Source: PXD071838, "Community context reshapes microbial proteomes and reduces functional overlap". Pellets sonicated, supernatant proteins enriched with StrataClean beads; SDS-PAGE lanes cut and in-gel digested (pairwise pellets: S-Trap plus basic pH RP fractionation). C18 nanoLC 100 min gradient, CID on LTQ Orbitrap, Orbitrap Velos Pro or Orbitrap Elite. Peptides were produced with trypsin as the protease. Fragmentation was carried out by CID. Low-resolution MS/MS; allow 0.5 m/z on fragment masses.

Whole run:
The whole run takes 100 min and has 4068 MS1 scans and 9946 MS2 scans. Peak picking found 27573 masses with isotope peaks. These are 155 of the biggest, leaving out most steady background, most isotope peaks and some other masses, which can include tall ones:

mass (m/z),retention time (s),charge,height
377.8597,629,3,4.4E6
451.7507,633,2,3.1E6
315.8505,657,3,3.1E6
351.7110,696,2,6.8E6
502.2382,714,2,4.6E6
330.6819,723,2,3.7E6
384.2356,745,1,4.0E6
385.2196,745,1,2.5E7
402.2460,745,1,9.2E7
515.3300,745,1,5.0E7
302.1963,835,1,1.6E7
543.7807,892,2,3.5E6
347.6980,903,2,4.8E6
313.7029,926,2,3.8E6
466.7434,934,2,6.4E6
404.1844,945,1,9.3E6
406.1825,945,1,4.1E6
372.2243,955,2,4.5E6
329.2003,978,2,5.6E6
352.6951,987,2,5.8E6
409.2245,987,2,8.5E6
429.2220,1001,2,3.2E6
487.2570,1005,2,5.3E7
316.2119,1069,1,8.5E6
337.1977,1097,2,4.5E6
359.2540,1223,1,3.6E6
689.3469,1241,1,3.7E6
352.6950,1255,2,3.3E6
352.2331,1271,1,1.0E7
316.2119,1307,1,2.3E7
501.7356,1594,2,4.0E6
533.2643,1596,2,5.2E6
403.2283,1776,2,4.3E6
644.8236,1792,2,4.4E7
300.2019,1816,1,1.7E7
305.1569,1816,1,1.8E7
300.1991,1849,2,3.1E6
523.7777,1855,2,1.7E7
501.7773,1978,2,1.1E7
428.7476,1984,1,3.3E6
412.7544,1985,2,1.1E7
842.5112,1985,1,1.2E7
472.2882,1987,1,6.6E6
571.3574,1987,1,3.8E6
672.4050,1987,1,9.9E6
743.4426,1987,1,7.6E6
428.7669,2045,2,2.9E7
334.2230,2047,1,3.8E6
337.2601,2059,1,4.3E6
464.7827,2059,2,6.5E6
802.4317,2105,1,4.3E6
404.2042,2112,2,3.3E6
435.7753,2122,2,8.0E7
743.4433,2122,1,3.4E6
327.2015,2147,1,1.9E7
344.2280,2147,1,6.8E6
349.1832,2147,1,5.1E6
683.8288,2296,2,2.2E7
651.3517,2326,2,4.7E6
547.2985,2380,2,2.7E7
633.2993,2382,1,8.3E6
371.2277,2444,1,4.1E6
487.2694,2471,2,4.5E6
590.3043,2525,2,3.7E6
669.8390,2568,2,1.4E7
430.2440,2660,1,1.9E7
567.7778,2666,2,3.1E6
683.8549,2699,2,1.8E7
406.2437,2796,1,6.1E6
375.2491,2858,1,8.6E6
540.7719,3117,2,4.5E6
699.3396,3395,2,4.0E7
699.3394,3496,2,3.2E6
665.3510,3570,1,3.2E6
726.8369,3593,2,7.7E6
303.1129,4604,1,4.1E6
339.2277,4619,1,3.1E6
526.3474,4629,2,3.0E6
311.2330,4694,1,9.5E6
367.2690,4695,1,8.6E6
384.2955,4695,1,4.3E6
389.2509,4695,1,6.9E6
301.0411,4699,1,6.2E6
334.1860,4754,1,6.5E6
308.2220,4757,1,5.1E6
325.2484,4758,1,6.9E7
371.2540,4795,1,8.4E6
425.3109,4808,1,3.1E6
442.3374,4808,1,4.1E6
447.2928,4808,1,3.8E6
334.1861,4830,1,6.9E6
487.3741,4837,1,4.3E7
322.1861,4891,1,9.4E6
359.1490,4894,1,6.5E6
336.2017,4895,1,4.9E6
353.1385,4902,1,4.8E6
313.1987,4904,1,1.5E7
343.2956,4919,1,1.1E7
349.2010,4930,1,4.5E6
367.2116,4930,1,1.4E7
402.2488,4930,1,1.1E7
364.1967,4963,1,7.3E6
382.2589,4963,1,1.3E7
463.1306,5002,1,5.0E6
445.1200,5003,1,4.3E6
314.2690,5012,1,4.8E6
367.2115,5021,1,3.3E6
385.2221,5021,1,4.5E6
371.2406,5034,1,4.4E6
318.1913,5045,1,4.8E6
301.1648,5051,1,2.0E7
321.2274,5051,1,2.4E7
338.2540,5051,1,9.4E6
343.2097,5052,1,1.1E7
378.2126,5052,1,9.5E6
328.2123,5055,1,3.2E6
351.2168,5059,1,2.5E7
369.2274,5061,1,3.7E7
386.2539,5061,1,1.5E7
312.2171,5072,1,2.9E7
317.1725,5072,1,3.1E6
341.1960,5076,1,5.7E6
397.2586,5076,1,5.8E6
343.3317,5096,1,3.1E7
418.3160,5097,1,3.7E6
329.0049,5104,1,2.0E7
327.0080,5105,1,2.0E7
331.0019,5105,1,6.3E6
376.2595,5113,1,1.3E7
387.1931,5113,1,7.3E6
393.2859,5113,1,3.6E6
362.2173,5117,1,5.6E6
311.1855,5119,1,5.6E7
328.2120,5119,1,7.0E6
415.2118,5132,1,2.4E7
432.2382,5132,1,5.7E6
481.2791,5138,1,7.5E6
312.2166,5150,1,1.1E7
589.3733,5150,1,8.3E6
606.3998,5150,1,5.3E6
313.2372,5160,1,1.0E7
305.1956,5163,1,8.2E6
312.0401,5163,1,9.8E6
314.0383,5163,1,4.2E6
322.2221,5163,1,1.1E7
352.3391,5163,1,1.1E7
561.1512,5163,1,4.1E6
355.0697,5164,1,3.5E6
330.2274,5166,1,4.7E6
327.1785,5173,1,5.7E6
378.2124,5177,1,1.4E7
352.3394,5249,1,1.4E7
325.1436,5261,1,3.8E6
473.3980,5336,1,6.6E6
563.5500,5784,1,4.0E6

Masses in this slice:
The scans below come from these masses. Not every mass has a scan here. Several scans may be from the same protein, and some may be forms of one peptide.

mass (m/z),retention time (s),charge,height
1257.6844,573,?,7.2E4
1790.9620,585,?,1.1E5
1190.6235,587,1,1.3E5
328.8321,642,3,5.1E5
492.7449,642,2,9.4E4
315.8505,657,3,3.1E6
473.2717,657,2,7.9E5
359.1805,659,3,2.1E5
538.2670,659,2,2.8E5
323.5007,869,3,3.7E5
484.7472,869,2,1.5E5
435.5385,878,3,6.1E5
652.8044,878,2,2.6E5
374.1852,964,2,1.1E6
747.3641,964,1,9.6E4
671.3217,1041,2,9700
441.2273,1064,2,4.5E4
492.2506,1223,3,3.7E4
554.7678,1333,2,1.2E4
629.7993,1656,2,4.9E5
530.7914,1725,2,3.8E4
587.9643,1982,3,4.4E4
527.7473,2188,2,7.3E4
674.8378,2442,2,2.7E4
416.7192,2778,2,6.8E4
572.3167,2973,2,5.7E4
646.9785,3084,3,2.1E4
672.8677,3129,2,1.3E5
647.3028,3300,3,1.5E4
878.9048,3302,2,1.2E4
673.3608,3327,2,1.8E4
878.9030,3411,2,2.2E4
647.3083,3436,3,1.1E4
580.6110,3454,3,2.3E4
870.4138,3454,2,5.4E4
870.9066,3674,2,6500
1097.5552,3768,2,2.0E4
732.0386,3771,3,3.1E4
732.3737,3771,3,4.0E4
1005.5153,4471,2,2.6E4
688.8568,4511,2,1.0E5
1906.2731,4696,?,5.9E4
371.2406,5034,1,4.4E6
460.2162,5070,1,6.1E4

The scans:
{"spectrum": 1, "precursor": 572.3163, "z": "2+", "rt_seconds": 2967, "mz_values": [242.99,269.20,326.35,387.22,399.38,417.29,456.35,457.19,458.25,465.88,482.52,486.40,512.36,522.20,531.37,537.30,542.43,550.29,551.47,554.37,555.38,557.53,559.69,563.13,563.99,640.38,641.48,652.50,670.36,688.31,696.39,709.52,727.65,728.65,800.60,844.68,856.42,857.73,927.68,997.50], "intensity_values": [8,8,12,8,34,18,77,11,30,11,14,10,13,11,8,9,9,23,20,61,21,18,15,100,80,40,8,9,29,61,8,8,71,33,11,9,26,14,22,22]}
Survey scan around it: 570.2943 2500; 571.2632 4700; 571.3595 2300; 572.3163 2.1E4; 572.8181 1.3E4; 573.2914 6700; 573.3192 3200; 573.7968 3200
Peak assignments: {"242.99": "y2-NH3", "417.29": "b4", "456.35": "y4", "457.19": "y4 iso1", "563.13": "precursor-H2O++", "640.38": "y6", "641.48": "y6 iso1", "670.36": "b7-H2O", "688.31": "b7", "709.52": "y7-H2O", "727.65": "y7", "728.65": "y7 iso1", "856.42": "y8", "927.68": "y9", "997.50": "b10"}
Best match: TDAESALPVLK [99%]
Protein: Glutamate--tRNA ligase (gltX, A0A1M5WLZ5, Butyrivibrio fibrisolvens)

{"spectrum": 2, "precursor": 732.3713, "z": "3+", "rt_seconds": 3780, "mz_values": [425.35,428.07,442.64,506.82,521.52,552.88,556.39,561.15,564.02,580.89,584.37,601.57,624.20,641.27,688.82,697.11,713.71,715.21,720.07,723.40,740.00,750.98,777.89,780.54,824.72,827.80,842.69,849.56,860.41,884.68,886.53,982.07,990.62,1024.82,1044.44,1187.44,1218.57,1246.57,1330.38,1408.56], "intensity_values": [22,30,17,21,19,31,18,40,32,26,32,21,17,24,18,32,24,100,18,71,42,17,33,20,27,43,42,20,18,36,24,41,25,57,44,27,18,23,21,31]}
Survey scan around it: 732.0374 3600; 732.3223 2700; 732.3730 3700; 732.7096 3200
Peak assignments: {"425.35": "y9++", "506.82": "y10++", "556.39": "y11++", "624.20": "b6-NH3", "641.27": "b6", "723.40": "b7-NH3", "777.89": "y15++", "824.72": "b15++", "827.80": "y16++", "849.56": "y9", "1024.82": "b20++"}
Best match: DVN(+0.98)VLVVNTEVYSNTGGQASK [55%] or DVNVLVVNTEVYSNTGGQASK at M+1 [10%]
The extra dalton could be deamidation or an isotope peak.
Protein: Pyruvate:ferredoxin oxidoreductase (SAMN02745229_01393, A0A1M5XY24, Butyrivibrio fibrisolvens), if the peptide is right

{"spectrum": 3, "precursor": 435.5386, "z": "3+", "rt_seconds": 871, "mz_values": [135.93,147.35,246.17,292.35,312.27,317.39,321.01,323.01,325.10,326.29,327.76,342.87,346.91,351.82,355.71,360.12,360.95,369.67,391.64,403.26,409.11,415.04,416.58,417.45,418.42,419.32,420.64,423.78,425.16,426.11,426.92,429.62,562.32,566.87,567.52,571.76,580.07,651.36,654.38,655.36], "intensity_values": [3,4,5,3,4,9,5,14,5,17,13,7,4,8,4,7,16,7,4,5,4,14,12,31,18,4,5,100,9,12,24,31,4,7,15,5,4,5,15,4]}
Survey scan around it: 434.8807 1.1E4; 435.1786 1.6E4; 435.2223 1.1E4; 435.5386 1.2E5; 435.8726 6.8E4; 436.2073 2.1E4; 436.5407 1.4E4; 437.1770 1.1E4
Peak assignments: {"292.35": "b2", "317.39": "b5-H2O++", "326.29": "b5++", "327.76": "y5++", "360.95": "b6-H2O++", "403.26": "b3-H2O", "425.16": "b7-H2O++", "429.62": "precursor-H2O+++", "567.52": "y4", "651.36": "b5", "654.38": "y5", "655.36": "y5 iso1"}
Best match: YKEETSEYQK [95%]
Protein: DNA-directed RNA polymerase subunit beta (rpoB, A0A1M5ZRY5, Butyrivibrio fibrisolvens)

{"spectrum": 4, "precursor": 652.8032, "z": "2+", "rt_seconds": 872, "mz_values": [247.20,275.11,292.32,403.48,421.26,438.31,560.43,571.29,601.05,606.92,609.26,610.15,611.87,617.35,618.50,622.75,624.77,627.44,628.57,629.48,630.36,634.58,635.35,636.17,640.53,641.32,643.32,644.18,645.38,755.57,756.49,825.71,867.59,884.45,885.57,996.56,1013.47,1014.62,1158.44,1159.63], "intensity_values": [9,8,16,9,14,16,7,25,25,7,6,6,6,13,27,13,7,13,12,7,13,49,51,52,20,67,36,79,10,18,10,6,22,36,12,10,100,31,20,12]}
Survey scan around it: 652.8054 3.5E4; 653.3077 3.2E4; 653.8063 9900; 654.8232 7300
Peak assignments: {"275.11": "y2 or b2-NH3", "292.32": "b2", "421.26": "b3", "438.31": "y3", "644.18": "precursor-H2O++", "755.57": "y6", "756.49": "y6 iso1", "867.59": "b7", "884.45": "y7", "885.57": "y7 iso1", "996.56": "y8-NH3", "1013.47": "y8", "1014.62": "y8 iso1", "1158.44": "b9", "1159.63": "b9 iso1"}
Best match: YKEETSEYQK [99%]
Protein: DNA-directed RNA polymerase subunit beta (rpoB, A0A1M5ZRY5, Butyrivibrio fibrisolvens)

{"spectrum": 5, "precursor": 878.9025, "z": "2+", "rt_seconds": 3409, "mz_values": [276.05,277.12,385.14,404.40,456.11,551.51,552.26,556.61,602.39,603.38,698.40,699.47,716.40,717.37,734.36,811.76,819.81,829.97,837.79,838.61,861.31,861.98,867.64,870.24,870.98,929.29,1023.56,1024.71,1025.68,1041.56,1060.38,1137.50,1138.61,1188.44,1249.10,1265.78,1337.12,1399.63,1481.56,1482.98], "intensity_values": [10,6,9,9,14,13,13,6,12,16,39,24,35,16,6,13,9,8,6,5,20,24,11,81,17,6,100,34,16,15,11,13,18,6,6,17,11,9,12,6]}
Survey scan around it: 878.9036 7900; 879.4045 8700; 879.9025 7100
Peak assignments: {"276.05": "y2", "404.40": "y3", "551.51": "y4", "602.39": "b6-H2O", "603.38": "b6-NH3", "698.40": "y5", "716.40": "b7-H2O", "734.36": "b7", "811.76": "y6", "870.24": "precursor-H2O++", "929.29": "b9-NH3", "1023.56": "y8", "1024.71": "y8 iso1", "1041.56": "b10-H2O", "1137.50": "y9", "1188.44": "b11-H2O", "1265.78": "y10", "1481.56": "b13"}
Best match: Q(+0.98)M(+15.99)GSAQNPDIFFQTR [95%]
Protein: Pyruvate:ferredoxin oxidoreductase (SAMN02745229_01393, A0A1M5XY24, Butyrivibrio fibrisolvens)

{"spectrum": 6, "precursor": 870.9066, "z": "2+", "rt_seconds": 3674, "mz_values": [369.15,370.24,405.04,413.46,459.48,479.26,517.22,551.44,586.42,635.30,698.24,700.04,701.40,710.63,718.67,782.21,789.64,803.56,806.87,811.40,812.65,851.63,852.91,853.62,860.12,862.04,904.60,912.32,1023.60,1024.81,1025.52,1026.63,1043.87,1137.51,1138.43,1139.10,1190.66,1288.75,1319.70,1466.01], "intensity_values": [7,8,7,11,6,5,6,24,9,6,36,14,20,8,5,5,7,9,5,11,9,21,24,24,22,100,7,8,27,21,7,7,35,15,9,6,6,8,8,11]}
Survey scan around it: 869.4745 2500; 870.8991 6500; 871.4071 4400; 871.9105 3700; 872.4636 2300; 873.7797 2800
Compared with scan 5, the neutral mass is about 15.99 Da lighter. Shared peaks include that scan's y4, y5, y6, y8 and y9.
Peak assignments: {"405.04": "b4", "551.44": "y4", "586.42": "b6-H2O", "698.24": "y5", "701.40": "b7-NH3", "811.40": "y6", "862.04": "precursor-H2O++", "912.32": "b9-H2O", "1023.60": "y8", "1025.52": "b10-H2O", "1137.51": "y9", "1138.43": "y9 iso1", "1190.66": "b11", "1319.70": "b12-H2O or y11-NH3"}
Best match: Q(+0.98)MGSAQNPDIFFQTR [60%] or QMGSAQ(+0.98)NPDIFFQTR [20%] or QMGSAQN(+0.98)PDIFFQTR [5%]
These differ only in where the modification sits.
Protein: Pyruvate:ferredoxin oxidoreductase (SAMN02745229_01393, A0A1M5XY24, Butyrivibrio fibrisolvens)

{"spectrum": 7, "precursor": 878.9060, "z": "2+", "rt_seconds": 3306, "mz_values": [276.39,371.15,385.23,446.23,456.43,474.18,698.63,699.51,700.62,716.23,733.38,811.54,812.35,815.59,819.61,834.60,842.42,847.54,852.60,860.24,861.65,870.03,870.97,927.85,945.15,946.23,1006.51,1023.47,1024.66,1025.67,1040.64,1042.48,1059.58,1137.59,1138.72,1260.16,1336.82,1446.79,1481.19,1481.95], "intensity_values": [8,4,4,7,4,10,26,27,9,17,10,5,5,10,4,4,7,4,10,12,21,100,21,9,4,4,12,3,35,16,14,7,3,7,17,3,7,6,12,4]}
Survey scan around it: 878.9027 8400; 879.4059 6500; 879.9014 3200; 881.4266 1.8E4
Peak assignments: {"474.18": "b5-NH3", "698.63": "y5", "733.38": "b7", "811.54": "y6", "812.35": "b8-H2O", "1040.64": "b10-H2O", "1137.59": "y9", "1336.82": "y11"}
Best match: QM(+15.99)GSAQNPDIFFQTR at M+1 [50%] or QM(+15.99)GSAQNPDIFFQ(+0.98)TR [20%]
The extra dalton could be deamidation or an isotope peak.
Protein: Pyruvate:ferredoxin oxidoreductase (SAMN02745229_01393, A0A1M5XY24, Butyrivibrio fibrisolvens), if the peptide is right

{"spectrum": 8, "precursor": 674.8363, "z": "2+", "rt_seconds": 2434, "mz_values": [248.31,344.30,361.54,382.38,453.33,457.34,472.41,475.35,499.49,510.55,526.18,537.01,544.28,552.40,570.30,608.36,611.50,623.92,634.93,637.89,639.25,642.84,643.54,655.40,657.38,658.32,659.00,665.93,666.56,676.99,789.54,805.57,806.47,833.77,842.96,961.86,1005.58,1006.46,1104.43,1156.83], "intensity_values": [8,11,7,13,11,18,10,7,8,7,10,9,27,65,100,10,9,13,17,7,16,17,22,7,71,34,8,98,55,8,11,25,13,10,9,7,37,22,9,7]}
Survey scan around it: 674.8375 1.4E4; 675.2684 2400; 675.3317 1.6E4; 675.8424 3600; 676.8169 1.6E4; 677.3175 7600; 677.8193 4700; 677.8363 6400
Peak assignments: {"248.31": "y2", "344.30": "b3", "361.54": "y3", "472.41": "y4-H2O", "526.18": "b5-H2O", "544.28": "b5", "655.40": "b6-H2O", "665.93": "precursor-H2O++", "805.57": "y7", "806.47": "y7 iso1", "1005.58": "y9", "1006.46": "y9 iso1", "1104.43": "y10"}
Best match: M(+15.99)PVTVEADELTK [90%]
Protein: Phosphate butyryltransferase (SAMN02745229_02560, A0A1M5ZRP5, Butyrivibrio fibrisolvens)

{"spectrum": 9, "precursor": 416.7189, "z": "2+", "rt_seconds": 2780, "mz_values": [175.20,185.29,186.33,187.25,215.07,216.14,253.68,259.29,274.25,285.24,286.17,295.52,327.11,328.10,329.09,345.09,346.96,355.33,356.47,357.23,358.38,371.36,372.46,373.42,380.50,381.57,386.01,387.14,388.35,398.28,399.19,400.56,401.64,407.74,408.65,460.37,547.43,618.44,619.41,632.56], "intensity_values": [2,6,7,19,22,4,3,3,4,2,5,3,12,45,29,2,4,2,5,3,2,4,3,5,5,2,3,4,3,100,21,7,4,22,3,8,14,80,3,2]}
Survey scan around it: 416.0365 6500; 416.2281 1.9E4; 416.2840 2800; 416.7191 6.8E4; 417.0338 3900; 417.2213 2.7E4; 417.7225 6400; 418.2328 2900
Peak assignments: {"175.20": "y1", "187.25": "a2", "215.07": "b2", "274.25": "y2", "286.17": "b3", "355.33": "b4-H2O", "407.74": "precursor-H2O++", "460.37": "y3", "547.43": "y4", "618.44": "y5", "619.41": "y5 iso1"}
Best match: DVASWVR [98%]
Protein: Beta-galactosidase (SAMN02745229_03263, A0A1M6C3T4, Butyrivibrio fibrisolvens)

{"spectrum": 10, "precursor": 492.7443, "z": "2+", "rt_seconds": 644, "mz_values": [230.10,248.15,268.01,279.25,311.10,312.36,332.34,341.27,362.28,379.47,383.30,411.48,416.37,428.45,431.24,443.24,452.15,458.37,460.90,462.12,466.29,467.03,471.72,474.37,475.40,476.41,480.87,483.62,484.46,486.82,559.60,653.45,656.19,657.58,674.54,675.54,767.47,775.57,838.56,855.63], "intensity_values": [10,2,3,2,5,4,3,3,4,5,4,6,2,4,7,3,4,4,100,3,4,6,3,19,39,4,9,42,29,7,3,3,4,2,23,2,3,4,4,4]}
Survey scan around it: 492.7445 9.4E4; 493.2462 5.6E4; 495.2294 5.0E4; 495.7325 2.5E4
Peak assignments: {"311.10": "b2", "332.34": "y3", "431.24": "y4", "483.62": "precursor-H2O++", "653.45": "b5", "674.54": "y6", "675.54": "y6 iso1", "767.47": "b6", "838.56": "b7"}
Best match: YM(+15.99)DKVNAK [99%]
Protein: Pyruvate:ferredoxin oxidoreductase (SAMN02745229_01393, A0A1M5XY24, Butyrivibrio fibrisolvens)

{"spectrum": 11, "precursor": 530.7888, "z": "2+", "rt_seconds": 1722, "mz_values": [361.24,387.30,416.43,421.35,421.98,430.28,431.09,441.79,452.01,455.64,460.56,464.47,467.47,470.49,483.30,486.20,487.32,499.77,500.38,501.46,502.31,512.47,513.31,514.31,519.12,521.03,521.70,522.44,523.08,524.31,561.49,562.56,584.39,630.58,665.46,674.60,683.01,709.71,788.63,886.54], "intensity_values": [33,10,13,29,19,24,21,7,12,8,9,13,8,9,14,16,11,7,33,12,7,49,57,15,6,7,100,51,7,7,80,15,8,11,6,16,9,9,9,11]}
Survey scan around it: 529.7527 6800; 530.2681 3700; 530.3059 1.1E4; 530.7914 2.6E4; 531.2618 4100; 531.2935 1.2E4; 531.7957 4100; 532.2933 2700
Peak assignments: {"361.24": "y3", "387.30": "b4", "452.01": "y8++", "483.30": "b5-NH3", "500.38": "b5", "501.46": "b5 iso1", "521.70": "precursor-H2O++", "561.49": "y5", "562.56": "y5 iso1", "584.39": "b6-NH3", "674.60": "y6", "788.63": "y7", "886.54": "b9"}
Best match: GTNNITVSVR [99%]
Protein: Beta-galactosidase (SAMN02745229_03263, A0A1M6C3T4, Butyrivibrio fibrisolvens)

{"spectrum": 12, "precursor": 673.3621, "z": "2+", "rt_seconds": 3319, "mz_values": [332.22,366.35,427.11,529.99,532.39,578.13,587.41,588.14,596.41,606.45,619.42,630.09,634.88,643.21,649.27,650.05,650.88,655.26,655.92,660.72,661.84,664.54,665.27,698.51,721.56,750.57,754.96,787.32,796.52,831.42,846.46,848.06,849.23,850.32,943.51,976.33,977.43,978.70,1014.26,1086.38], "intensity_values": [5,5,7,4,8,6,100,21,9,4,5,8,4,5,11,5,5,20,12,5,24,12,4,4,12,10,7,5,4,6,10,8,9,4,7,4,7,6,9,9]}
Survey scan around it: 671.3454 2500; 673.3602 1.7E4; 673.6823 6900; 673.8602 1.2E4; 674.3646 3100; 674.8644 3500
Peak assignments: {"332.22": "y4", "532.39": "y6-H2O", "587.41": "y13++", "596.41": "b7", "649.27": "b8-H2O", "664.54": "precursor-H2O++", "750.57": "y8", "796.52": "b9", "831.42": "y9-H2O", "849.23": "y9", "850.32": "y9 iso1", "943.51": "b10", "977.43": "y11", "1014.26": "b11"}
Best match: ATPVGAVAQ(+0.98)FAAGGK [98%]
Protein: Pyruvate:ferredoxin oxidoreductase (SAMN02745229_01393, A0A1M5XY24, Butyrivibrio fibrisolvens)

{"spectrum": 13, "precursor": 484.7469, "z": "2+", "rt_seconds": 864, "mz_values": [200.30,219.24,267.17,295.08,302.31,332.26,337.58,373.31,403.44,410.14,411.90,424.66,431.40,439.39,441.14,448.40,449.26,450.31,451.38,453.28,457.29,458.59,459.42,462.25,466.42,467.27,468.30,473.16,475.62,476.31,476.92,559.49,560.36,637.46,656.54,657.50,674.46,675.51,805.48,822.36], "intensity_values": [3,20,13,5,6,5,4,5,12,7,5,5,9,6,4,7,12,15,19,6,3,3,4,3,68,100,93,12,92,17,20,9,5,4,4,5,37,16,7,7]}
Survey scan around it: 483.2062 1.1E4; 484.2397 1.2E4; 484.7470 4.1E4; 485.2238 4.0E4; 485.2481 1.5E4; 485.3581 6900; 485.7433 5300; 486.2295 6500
Compared with scan 10, this peptide measures about 15.99 Da lighter. The peaks in common include that scan's y3, y4 and y6. Shifted by that mass: that scan's b2 to 295.08, b5 to 637.46, b7 to 822.36.
Peak assignments: {"200.30": "y2-H2O", "267.17": "a2", "295.08": "b2", "332.26": "y3", "403.44": "y7++", "410.14": "b3", "431.40": "y4", "475.62": "precursor-H2O++", "559.49": "y5", "637.46": "b5", "656.54": "y6-H2O", "657.50": "y6-NH3", "674.46": "y6", "675.51": "y6 iso1", "822.36": "b7"}
Best match: YMDKVNAK [99%]
Protein: Pyruvate:ferredoxin oxidoreductase (SAMN02745229_01393, A0A1M5XY24, Butyrivibrio fibrisolvens)

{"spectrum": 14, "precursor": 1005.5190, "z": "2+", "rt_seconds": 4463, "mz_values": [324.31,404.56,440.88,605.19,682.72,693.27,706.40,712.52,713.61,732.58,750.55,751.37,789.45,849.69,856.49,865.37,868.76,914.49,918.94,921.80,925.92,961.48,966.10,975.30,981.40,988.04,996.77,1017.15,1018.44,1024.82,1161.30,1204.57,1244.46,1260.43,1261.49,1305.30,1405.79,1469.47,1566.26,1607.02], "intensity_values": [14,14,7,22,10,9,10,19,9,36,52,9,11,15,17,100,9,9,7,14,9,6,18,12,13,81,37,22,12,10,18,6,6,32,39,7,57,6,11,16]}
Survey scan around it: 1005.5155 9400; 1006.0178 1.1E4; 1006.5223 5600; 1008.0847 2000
Peak assignments: {"605.19": "b6", "693.27": "y6", "706.40": "b7", "750.55": "y7", "751.37": "y7 iso1", "789.45": "b8-H2O", "849.69": "y8", "865.37": "y17++", "914.49": "y18++", "996.77": "precursor-H2O++", "1405.79": "y14", "1607.02": "b17"}
Best match: (-17.03)-QAVPLLTTDAPAVGTGMEQK [90%]
Protein: DNA-directed RNA polymerase subunit beta (rpoB, A0A1M5ZRY5, Butyrivibrio fibrisolvens)

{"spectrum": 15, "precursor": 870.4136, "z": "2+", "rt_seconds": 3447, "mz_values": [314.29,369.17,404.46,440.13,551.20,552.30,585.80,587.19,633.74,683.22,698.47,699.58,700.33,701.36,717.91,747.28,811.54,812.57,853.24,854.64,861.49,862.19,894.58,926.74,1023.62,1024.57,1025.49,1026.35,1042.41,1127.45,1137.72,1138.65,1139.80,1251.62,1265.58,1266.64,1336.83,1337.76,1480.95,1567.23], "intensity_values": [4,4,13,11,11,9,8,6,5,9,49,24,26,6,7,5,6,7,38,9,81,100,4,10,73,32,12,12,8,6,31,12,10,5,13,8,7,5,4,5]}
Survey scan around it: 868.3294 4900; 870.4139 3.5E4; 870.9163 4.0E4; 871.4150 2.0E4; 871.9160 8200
Against scan 5, this peptide measures about 16.98 Da lighter. The peaks in common include scan 5's y3, y4, y5, y6, y8, y9 and y10.
Peak assignments: {"404.46": "y3", "551.20": "y4", "633.74": "y10++", "698.47": "y5", "699.58": "y5 iso1", "700.33": "b7-NH3", "701.36": "b7-NH3 iso1", "811.54": "y6", "861.49": "precursor-H2O++", "926.74": "y7", "1023.62": "y8", "1024.57": "y8 iso1", "1042.41": "b10", "1137.72": "y9", "1138.65": "y9 iso1", "1265.58": "y10", "1266.64": "y10 iso1", "1480.95": "y13"}
Best match: QMGSAQNPDIFFQTR [99%]
Protein: Pyruvate:ferredoxin oxidoreductase (SAMN02745229_01393, A0A1M5XY24, Butyrivibrio fibrisolvens)

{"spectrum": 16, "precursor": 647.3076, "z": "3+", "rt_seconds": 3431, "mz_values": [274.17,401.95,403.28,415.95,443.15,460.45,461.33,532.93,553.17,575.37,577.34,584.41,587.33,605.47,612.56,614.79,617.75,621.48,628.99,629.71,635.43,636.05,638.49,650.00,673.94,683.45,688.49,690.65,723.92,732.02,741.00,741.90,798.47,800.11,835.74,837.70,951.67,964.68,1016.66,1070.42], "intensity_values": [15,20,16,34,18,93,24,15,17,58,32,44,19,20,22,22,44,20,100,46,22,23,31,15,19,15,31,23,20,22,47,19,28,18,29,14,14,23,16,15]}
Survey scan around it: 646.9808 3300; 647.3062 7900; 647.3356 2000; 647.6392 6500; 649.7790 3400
Peak assignments: {"403.28": "y3", "460.45": "y4", "461.33": "y4 iso1", "575.37": "y5", "683.45": "b11++", "688.49": "y6", "732.02": "b12-H2O++", "741.00": "b12++", "798.47": "y13++", "835.74": "y7", "964.68": "y8"}
Best match: N(+0.98)TKPENYQEFLDGEVR [50%] or NTKPENYQ(+0.98)EFLDGEVR [25%] or NTKPEN(+0.98)YQEFLDGEVR [20%]
These differ only in where the modification sits.
Protein: Pyruvate:ferredoxin oxidoreductase (SAMN02745229_01393, A0A1M5XY24, Butyrivibrio fibrisolvens)

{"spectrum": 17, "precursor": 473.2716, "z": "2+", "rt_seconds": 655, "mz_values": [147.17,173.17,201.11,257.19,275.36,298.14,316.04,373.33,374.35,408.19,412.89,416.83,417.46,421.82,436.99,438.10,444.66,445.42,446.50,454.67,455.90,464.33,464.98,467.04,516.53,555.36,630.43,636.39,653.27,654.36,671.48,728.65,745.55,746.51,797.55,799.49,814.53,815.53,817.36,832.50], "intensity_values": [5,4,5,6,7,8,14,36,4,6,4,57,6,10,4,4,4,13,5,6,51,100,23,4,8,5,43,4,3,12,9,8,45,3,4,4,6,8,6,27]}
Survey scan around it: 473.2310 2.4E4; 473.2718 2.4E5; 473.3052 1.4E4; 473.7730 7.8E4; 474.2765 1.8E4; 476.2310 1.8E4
Peak assignments: {"147.17": "y1", "173.17": "a2", "201.11": "b2", "275.36": "y2", "298.14": "b3-H2O", "316.04": "y6++ or b3", "373.33": "y7++", "416.83": "y8++", "445.42": "y4", "446.50": "y4 iso1", "464.33": "precursor-H2O++", "516.53": "y5", "555.36": "b6-NH3", "630.43": "y6", "654.36": "b7-NH3", "671.48": "b7", "745.55": "y7", "746.51": "y7 iso1", "799.49": "b8", "814.53": "y8-H2O", "815.53": "y8-NH3", "832.50": "y8"}
Best match: LSDNAAVKK [99%]
Protein: Pyruvate:ferredoxin oxidoreductase (SAMN02745229_01393, A0A1M5XY24, Butyrivibrio fibrisolvens)

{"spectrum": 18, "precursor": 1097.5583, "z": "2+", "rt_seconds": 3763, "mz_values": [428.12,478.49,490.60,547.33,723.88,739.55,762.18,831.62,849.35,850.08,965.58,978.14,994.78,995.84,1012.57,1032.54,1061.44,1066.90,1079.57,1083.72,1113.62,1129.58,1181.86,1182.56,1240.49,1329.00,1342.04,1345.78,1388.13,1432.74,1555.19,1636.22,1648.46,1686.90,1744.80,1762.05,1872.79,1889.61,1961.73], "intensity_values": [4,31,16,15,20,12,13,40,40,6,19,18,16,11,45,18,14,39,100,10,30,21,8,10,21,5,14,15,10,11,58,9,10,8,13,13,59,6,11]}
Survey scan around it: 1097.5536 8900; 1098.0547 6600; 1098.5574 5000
Peak assignments: {"428.12": "b4", "490.60": "y5", "547.33": "y6", "739.55": "b7", "762.18": "y8", "849.35": "y9", "1012.57": "y10", "1083.72": "b10", "1182.56": "b11", "1240.49": "y12", "1329.00": "b12-NH3", "1345.78": "b12", "1432.74": "b13", "1555.19": "y15", "1686.90": "b16-H2O", "1744.80": "b17-NH3", "1762.05": "b17"}
Best match: DVNVLVVNTEVYSNTGGQASK [99%]
Protein: Pyruvate:ferredoxin oxidoreductase (SAMN02745229_01393, A0A1M5XY24, Butyrivibrio fibrisolvens)

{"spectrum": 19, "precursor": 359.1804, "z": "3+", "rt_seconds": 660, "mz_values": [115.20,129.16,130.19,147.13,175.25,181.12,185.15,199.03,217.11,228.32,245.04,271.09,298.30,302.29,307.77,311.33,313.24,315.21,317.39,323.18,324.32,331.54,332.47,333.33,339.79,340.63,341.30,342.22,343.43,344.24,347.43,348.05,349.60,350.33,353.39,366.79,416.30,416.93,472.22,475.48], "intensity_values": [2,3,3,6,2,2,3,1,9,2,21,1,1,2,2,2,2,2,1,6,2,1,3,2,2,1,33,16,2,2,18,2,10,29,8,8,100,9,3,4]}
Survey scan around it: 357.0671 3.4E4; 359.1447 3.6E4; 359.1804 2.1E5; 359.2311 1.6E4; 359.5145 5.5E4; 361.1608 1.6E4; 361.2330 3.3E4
Peak assignments: {"129.16": "y1-H2O", "147.13": "y1", "217.11": "a2", "245.04": "b2", "366.79": "y6++", "416.30": "y7++", "472.22": "b4"}
Best match: DEVKEQAEK [99%]
Protein: Pyruvate:ferredoxin oxidoreductase (SAMN02745229_01393, A0A1M5XY24, Butyrivibrio fibrisolvens)

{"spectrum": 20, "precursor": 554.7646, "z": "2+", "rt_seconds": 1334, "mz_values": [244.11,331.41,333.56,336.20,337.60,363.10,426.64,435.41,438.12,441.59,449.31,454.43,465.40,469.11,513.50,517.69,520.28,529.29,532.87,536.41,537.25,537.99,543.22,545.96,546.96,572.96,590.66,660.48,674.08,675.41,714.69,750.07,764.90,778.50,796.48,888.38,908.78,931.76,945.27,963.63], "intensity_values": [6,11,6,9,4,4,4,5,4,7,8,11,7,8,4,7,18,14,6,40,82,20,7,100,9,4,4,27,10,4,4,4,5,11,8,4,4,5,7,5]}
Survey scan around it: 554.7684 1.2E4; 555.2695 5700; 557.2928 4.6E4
Peak assignments: {"331.41": "y3", "336.20": "b3", "449.31": "b4", "536.41": "b5", "545.96": "precursor-H2O++", "660.48": "y6", "778.50": "b7"}
Best match: YGDLSNQPSK [95%]
Protein: Arginine--tRNA ligase (argS, A0A1M5ZLJ9, Butyrivibrio fibrisolvens)

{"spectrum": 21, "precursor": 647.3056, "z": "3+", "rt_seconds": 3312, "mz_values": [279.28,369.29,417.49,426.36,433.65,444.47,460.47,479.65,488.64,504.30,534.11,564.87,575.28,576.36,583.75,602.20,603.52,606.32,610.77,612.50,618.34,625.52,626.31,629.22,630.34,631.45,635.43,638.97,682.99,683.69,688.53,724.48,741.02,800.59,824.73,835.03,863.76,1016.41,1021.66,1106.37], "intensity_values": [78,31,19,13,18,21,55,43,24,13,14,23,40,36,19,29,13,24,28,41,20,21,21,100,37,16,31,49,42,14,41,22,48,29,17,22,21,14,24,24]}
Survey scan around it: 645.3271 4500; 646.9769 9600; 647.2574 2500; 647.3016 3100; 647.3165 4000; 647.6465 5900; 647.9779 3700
Peak assignments: {"460.47": "y4", "488.64": "b8++", "575.28": "y5", "629.22": "y10++", "683.69": "b11++", "688.53": "y6", "741.02": "b12++"}
Best match: NTKPENYQ(+0.98)EFLDGEVR [30%] or N(+0.98)TKPENYQEFLDGEVR [25%] or NTKPEN(+0.98)YQEFLDGEVR [20%]
These differ only in where the modification sits.
Protein: Pyruvate:ferredoxin oxidoreductase (SAMN02745229_01393, A0A1M5XY24, Butyrivibrio fibrisolvens), if the peptide is right

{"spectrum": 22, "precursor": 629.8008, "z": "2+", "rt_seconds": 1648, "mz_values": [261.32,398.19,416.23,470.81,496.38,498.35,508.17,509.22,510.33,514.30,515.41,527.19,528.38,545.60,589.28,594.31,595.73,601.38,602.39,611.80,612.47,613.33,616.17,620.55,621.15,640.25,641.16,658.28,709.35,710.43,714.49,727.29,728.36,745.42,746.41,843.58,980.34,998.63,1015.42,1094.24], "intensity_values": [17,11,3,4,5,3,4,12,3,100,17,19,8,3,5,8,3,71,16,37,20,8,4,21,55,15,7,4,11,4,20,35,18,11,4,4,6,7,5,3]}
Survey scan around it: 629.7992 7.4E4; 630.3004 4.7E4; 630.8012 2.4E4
Peak assignments: {"261.32": "y2", "398.19": "b4-H2O", "416.23": "b4", "496.38": "y5-H2O", "514.30": "y5", "515.41": "y5 iso1", "527.19": "b5-H2O", "601.38": "y6", "602.39": "y6 iso1", "621.15": "precursor-H2O++", "640.25": "b6-H2O", "641.16": "b6-H2O iso1", "658.28": "b6", "714.49": "y7", "727.29": "b7-H2O", "745.42": "b7", "746.41": "b7 iso1", "843.58": "y8", "1015.42": "y10"}
Best match: ENGDELSPGVNK [99%]
Protein: DNA-directed RNA polymerase subunit beta (rpoB, A0A1M5ZRY5, Butyrivibrio fibrisolvens)

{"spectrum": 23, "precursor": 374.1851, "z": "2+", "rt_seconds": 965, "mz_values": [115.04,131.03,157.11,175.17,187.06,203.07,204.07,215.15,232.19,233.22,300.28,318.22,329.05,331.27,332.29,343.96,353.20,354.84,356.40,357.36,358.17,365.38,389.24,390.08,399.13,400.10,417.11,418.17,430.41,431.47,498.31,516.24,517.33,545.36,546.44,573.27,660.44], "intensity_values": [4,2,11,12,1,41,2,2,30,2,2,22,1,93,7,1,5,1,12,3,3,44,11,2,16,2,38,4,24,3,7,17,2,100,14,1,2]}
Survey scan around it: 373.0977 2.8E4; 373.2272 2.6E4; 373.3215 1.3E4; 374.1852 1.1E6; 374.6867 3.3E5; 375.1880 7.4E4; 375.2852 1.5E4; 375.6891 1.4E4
Peak assignments: {"157.11": "y1-H2O", "175.17": "y1", "203.07": "b2", "215.15": "y2-NH3", "232.19": "y2", "318.22": "b3", "331.27": "y3", "365.38": "precursor-H2O++", "389.24": "a4", "399.13": "b4-H2O", "400.10": "b4-H2O iso1", "417.11": "b4", "418.17": "b4 iso1", "430.41": "y4", "431.47": "y4 iso1", "498.31": "b5-H2O", "516.24": "b5", "517.33": "b5 iso1", "545.36": "y5", "546.44": "y5 iso1", "573.27": "b6"}
Best match: SDDVVGR [90%]
Protein: DNA-directed RNA polymerase subunit beta (rpoB, A0A1M5ZRY5, Butyrivibrio fibrisolvens)

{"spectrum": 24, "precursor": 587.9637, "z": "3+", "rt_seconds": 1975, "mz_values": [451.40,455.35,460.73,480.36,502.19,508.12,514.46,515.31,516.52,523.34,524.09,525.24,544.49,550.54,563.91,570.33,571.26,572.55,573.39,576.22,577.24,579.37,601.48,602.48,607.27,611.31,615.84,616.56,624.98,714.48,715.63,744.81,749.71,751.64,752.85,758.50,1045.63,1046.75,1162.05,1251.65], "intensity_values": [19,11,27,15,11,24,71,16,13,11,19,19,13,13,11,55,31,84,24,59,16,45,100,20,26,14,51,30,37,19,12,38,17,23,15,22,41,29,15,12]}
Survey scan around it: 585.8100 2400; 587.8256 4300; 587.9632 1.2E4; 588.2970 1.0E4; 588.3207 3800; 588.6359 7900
Against scan 22, this peptide measures about 503.28 Da heavier. Shared peaks include that scan's y5, y6 and y7.
Peak assignments: {"451.40": "b8-H2O++", "514.46": "y5", "515.31": "y5 iso1", "572.55": "b10-H2O++", "601.48": "y6", "602.48": "y6 iso1", "624.98": "b11++", "714.48": "y7", "749.71": "y14-H2O++", "751.64": "b14++", "758.50": "y14++"}
Best match: VFTRENGDELSPGVNK [90%]
Protein: DNA-directed RNA polymerase subunit beta (rpoB, A0A1M5ZRY5, Butyrivibrio fibrisolvens)

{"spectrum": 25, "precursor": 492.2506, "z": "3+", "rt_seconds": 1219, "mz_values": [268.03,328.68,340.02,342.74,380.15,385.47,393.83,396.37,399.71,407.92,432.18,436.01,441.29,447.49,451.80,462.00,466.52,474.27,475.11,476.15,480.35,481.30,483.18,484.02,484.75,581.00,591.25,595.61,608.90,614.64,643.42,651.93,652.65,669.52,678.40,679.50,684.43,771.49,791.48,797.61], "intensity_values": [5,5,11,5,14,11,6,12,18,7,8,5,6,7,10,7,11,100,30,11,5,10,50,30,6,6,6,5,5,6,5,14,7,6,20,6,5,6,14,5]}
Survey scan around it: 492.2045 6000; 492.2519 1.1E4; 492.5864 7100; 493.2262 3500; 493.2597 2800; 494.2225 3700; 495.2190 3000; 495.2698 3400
Peak assignments: {"340.02": "y6++", "342.74": "b7++", "396.37": "y7++", "399.71": "b8++", "591.25": "y5", "678.40": "y6", "679.50": "y6 iso1", "684.43": "b7", "791.48": "y7", "797.61": "b8"}
Best match: IKEGNAAISDEEAK [90%]
Protein: Arginine--tRNA ligase (argS, A0A1M5ZLJ9, Butyrivibrio fibrisolvens)

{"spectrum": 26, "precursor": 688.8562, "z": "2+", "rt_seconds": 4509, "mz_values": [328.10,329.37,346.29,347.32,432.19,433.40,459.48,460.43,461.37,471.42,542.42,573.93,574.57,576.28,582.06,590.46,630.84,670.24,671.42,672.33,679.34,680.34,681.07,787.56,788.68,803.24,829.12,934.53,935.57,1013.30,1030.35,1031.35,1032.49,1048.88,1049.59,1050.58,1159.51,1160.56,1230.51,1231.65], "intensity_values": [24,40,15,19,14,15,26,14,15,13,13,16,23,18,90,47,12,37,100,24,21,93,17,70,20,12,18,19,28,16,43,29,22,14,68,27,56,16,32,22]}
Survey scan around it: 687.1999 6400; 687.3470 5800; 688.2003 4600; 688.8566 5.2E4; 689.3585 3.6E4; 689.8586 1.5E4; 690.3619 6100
Peak assignments: {"328.10": "b3", "329.37": "y3-H2O", "347.32": "y3", "574.57": "y5", "582.06": "y10++", "590.46": "b5", "671.42": "b6-H2O or y6-NH3", "680.34": "precursor-H2O++", "787.56": "y7", "788.68": "y7 iso1", "803.24": "b7", "934.53": "y8", "1030.35": "b9", "1031.35": "b9 iso1", "1049.59": "y9", "1050.58": "y9 iso1", "1159.51": "b10", "1160.56": "b10 iso1", "1230.51": "b11", "1231.65": "b11 iso1"}
Best match: DVIDFVNNIQ(+0.98)AK [50%] or DVIDFVNN(+0.98)IQAK [45%]
These differ only in where the modification sits.
Protein: Pyruvate:ferredoxin oxidoreductase (SAMN02745229_01393, A0A1M5XY24, Butyrivibrio fibrisolvens)

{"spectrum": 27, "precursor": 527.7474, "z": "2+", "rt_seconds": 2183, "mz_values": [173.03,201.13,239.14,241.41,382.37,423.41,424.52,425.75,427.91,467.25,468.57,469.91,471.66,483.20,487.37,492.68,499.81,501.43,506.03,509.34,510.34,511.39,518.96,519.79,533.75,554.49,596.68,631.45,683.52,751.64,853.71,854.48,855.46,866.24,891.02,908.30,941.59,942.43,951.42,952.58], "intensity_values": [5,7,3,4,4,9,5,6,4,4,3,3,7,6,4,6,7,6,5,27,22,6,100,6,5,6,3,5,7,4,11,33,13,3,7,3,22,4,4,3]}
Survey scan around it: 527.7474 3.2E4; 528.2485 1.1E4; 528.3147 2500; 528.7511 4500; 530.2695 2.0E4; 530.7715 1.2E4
Peak assignments: {"201.13": "b2", "423.41": "y3", "427.91": "y7++", "501.43": "b5", "518.96": "precursor-H2O++", "554.49": "y4", "683.52": "y5", "854.48": "y7", "855.46": "y7 iso1", "941.59": "y8", "942.43": "y8 iso1"}
Best match: LSGNEMFEK [99%]
Protein: Arginine--tRNA ligase (argS, A0A1M5ZLJ9, Butyrivibrio fibrisolvens)

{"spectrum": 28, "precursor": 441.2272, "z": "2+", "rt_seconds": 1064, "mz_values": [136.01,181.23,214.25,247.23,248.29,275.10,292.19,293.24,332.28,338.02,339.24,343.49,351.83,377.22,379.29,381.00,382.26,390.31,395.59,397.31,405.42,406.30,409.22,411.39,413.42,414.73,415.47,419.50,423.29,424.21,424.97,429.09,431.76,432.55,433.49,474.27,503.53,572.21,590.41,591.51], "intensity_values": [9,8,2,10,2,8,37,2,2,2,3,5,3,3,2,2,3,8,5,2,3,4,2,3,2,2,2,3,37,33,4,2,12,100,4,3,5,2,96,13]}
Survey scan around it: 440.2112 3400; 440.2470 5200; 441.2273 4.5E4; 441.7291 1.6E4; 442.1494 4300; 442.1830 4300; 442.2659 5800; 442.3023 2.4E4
Peak assignments: {"275.10": "b2-NH3", "292.19": "b2", "379.29": "b3", "390.31": "y3", "432.55": "precursor-H2O++", "474.27": "b4-H2O", "590.41": "y5", "591.51": "y5 iso1"}
Best match: YQSLNTR [85%]
Protein: Beta-galactosidase (SAMN02745229_03263, A0A1M6C3T4, Butyrivibrio fibrisolvens)

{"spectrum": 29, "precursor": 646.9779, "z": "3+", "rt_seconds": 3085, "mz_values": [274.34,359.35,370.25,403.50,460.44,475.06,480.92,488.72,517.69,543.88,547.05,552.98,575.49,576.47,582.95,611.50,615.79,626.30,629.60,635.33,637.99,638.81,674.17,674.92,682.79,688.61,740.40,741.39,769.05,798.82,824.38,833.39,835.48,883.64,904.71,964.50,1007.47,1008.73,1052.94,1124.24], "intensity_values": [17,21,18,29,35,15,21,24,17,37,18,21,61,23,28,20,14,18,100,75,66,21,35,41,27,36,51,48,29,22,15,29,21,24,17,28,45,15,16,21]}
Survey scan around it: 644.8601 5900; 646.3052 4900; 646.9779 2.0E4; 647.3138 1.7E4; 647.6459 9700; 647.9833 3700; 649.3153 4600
Peak assignments: {"274.34": "y2", "403.50": "y3", "460.44": "y4", "488.72": "b8++", "543.88": "b9-H2O++", "547.05": "y9++", "552.98": "b9++", "575.49": "y5", "576.47": "y5 iso1", "626.30": "b10++", "674.17": "b11-H2O++", "688.61": "y6", "740.40": "b12++", "769.05": "b13++", "798.82": "y13++", "833.39": "b14++", "835.48": "y7", "964.50": "y8"}
Best match: NTKPENYQEFLDGEVR [99%]
Protein: Pyruvate:ferredoxin oxidoreductase (SAMN02745229_01393, A0A1M5XY24, Butyrivibrio fibrisolvens)

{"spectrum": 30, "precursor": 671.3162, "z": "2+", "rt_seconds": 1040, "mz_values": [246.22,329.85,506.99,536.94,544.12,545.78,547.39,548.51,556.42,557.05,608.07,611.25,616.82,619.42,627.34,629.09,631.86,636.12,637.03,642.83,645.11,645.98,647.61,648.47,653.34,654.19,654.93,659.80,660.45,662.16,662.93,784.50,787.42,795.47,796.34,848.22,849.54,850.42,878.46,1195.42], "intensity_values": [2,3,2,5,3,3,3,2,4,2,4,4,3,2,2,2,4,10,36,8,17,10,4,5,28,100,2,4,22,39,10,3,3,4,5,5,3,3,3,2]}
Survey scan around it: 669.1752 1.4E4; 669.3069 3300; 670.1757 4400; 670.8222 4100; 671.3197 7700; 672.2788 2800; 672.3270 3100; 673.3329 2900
Peak assignments: {"506.99": "y10++", "547.39": "y6", "556.42": "y11++", "648.47": "y7", "662.16": "precursor-H2O++", "795.47": "b7", "849.54": "y9", "1195.42": "b12"}
Best match: TEVYSNTGGQASK [60%]
Protein: Pyruvate:ferredoxin oxidoreductase (SAMN02745229_01393, A0A1M5XY24, Butyrivibrio fibrisolvens), if the peptide is right

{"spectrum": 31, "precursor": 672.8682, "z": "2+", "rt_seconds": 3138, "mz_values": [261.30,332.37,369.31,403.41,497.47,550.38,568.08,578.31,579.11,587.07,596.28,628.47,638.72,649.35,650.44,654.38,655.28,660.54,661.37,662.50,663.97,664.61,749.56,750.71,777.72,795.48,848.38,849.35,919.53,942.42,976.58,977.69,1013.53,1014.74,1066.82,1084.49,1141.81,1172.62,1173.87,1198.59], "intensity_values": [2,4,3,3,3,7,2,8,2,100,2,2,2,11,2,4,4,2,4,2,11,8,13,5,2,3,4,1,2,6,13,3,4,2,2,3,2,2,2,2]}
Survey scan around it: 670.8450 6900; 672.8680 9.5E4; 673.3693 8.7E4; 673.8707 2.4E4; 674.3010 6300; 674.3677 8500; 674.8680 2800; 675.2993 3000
Relative to scan 12, this peptide measures about 0.99 Da lighter. Recurring here: that scan's b7, y4 and y13++.
Peak assignments: {"261.30": "y3", "332.37": "y4", "369.31": "b4", "403.41": "y5", "497.47": "b6", "550.38": "y6", "578.31": "b7-H2O", "587.07": "y13++", "596.28": "b7", "649.35": "b8-H2O", "650.44": "b8-H2O iso1", "661.37": "y7-NH3", "662.50": "y7-NH3 iso1", "663.97": "precursor-H2O++", "749.56": "y8", "750.71": "y8 iso1", "795.48": "b9", "848.38": "y9", "849.35": "y9 iso1", "919.53": "y10", "942.42": "b10", "976.58": "y11", "977.69": "y11 iso1", "1013.53": "b11", "1084.49": "b12", "1141.81": "b13", "1198.59": "b14"}
Best match: ATPVGAVAQFAAGGK [99%]
Protein: Pyruvate:ferredoxin oxidoreductase (SAMN02745229_01393, A0A1M5XY24, Butyrivibrio fibrisolvens)

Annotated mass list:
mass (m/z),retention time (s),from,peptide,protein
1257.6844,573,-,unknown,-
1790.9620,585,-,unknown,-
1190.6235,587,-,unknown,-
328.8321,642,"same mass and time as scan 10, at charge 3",YM(+15.99)DKVNAK,Pyruvate:ferredoxin oxidoreductase (A0A1M5XY24)
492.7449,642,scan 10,YM(+15.99)DKVNAK,Pyruvate:ferredoxin oxidoreductase (A0A1M5XY24)
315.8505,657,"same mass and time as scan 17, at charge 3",LSDNAAVKK,Pyruvate:ferredoxin oxidoreductase (A0A1M5XY24)
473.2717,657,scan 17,LSDNAAVKK,Pyruvate:ferredoxin oxidoreductase (A0A1M5XY24)
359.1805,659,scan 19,DEVKEQAEK,Pyruvate:ferredoxin oxidoreductase (A0A1M5XY24)
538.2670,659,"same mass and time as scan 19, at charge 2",DEVKEQAEK,Pyruvate:ferredoxin oxidoreductase (A0A1M5XY24)
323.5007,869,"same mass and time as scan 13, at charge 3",YMDKVNAK,Pyruvate:ferredoxin oxidoreductase (A0A1M5XY24)
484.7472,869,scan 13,YMDKVNAK,Pyruvate:ferredoxin oxidoreductase (A0A1M5XY24)
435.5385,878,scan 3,YKEETSEYQK,rpoB
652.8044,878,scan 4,YKEETSEYQK,rpoB
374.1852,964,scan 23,SDDVVGR,rpoB
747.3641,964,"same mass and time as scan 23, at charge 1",SDDVVGR,rpoB
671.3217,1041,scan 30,TEVYSNTGGQASK (uncertain),"Pyruvate:ferredoxin oxidoreductase (A0A1M5XY24), if the peptide is right"
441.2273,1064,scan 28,YQSLNTR,Beta-galactosidase (A0A1M6C3T4)
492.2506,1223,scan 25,IKEGNAAISDEEAK,argS
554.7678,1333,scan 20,YGDLSNQPSK,argS
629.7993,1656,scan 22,ENGDELSPGVNK,rpoB
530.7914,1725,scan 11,GTNNITVSVR,Beta-galactosidase (A0A1M6C3T4)
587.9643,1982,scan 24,VFTRENGDELSPGVNK,rpoB
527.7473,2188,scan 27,LSGNEMFEK,argS
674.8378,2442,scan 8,M(+15.99)PVTVEADELTK,Phosphate butyryltransferase (A0A1M5ZRP5)
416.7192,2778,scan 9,DVASWVR,Beta-galactosidase (A0A1M6C3T4)
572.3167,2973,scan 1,TDAESALPVLK,gltX
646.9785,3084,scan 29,NTKPENYQEFLDGEVR,Pyruvate:ferredoxin oxidoreductase (A0A1M5XY24)
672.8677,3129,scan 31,ATPVGAVAQFAAGGK,Pyruvate:ferredoxin oxidoreductase (A0A1M5XY24)
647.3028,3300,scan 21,NTKPENYQ(+0.98)EFLDGEVR (only a guess),"Pyruvate:ferredoxin oxidoreductase (A0A1M5XY24), if the peptide is right"
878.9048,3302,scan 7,QM(+15.99)GSAQNPDIFFQTR at M+1 (uncertain),"Pyruvate:ferredoxin oxidoreductase (A0A1M5XY24), if the peptide is right"
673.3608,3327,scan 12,ATPVGAVAQ(+0.98)FAAGGK,Pyruvate:ferredoxin oxidoreductase (A0A1M5XY24)
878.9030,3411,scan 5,Q(+0.98)M(+15.99)GSAQNPDIFFQTR,Pyruvate:ferredoxin oxidoreductase (A0A1M5XY24)
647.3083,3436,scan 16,N(+0.98)TKPENYQEFLDGEVR (site uncertain),Pyruvate:ferredoxin oxidoreductase (A0A1M5XY24)
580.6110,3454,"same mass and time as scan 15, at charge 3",QMGSAQNPDIFFQTR,Pyruvate:ferredoxin oxidoreductase (A0A1M5XY24)
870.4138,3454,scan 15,QMGSAQNPDIFFQTR,Pyruvate:ferredoxin oxidoreductase (A0A1M5XY24)
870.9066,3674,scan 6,Q(+0.98)MGSAQNPDIFFQTR (site uncertain),Pyruvate:ferredoxin oxidoreductase (A0A1M5XY24)
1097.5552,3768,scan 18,DVNVLVVNTEVYSNTGGQASK,Pyruvate:ferredoxin oxidoreductase (A0A1M5XY24)
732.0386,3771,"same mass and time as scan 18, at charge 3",DVNVLVVNTEVYSNTGGQASK,Pyruvate:ferredoxin oxidoreductase (A0A1M5XY24)
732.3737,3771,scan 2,DVN(+0.98)VLVVNTEVYSNTGGQASK (uncertain),"Pyruvate:ferredoxin oxidoreductase (A0A1M5XY24), if the peptide is right"
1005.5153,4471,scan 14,(-17.03)-QAVPLLTTDAPAVGTGMEQK,rpoB
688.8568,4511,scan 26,DVIDFVNNIQ(+0.98)AK (site uncertain),Pyruvate:ferredoxin oxidoreductase (A0A1M5XY24)
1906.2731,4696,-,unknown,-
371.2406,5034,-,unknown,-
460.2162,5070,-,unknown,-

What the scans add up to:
- Scans 3, 4, 14, 22, 23 and 24: 5 peptides of DNA-directed RNA polymerase subunit beta (rpoB, A0A1M5ZRY5, Butyrivibrio fibrisolvens). These scans cover residues 626-635, 676-695, 914-929 and 1162-1168 of its 1289 residues.
- Scans 5, 6, 10, 12, 13, 15, 16, 17, 18, 19, 26, 29 and 31: 8 peptides of Pyruvate:ferredoxin oxidoreductase (SAMN02745229_01393, A0A1M5XY24, Butyrivibrio fibrisolvens). These scans cover residues 215-229, 246-253, 639-650, 898-915, 986-1021 and 1121-1136 of its 1177 residues. Scans 2, 7, 21 and 30 may belong here too.
- Scans 9, 11 and 28: 3 peptides of Beta-galactosidase (SAMN02745229_03263, A0A1M6C3T4, Butyrivibrio fibrisolvens). These scans cover residues 110-126 and 369-375 of its 1189 residues.
- Scans 20, 25 and 27: 3 peptides of Arginine--tRNA ligase (argS, A0A1M5ZLJ9, Butyrivibrio fibrisolvens). These scans cover residues 66-74, 416-429 and 442-451 of its 590 residues.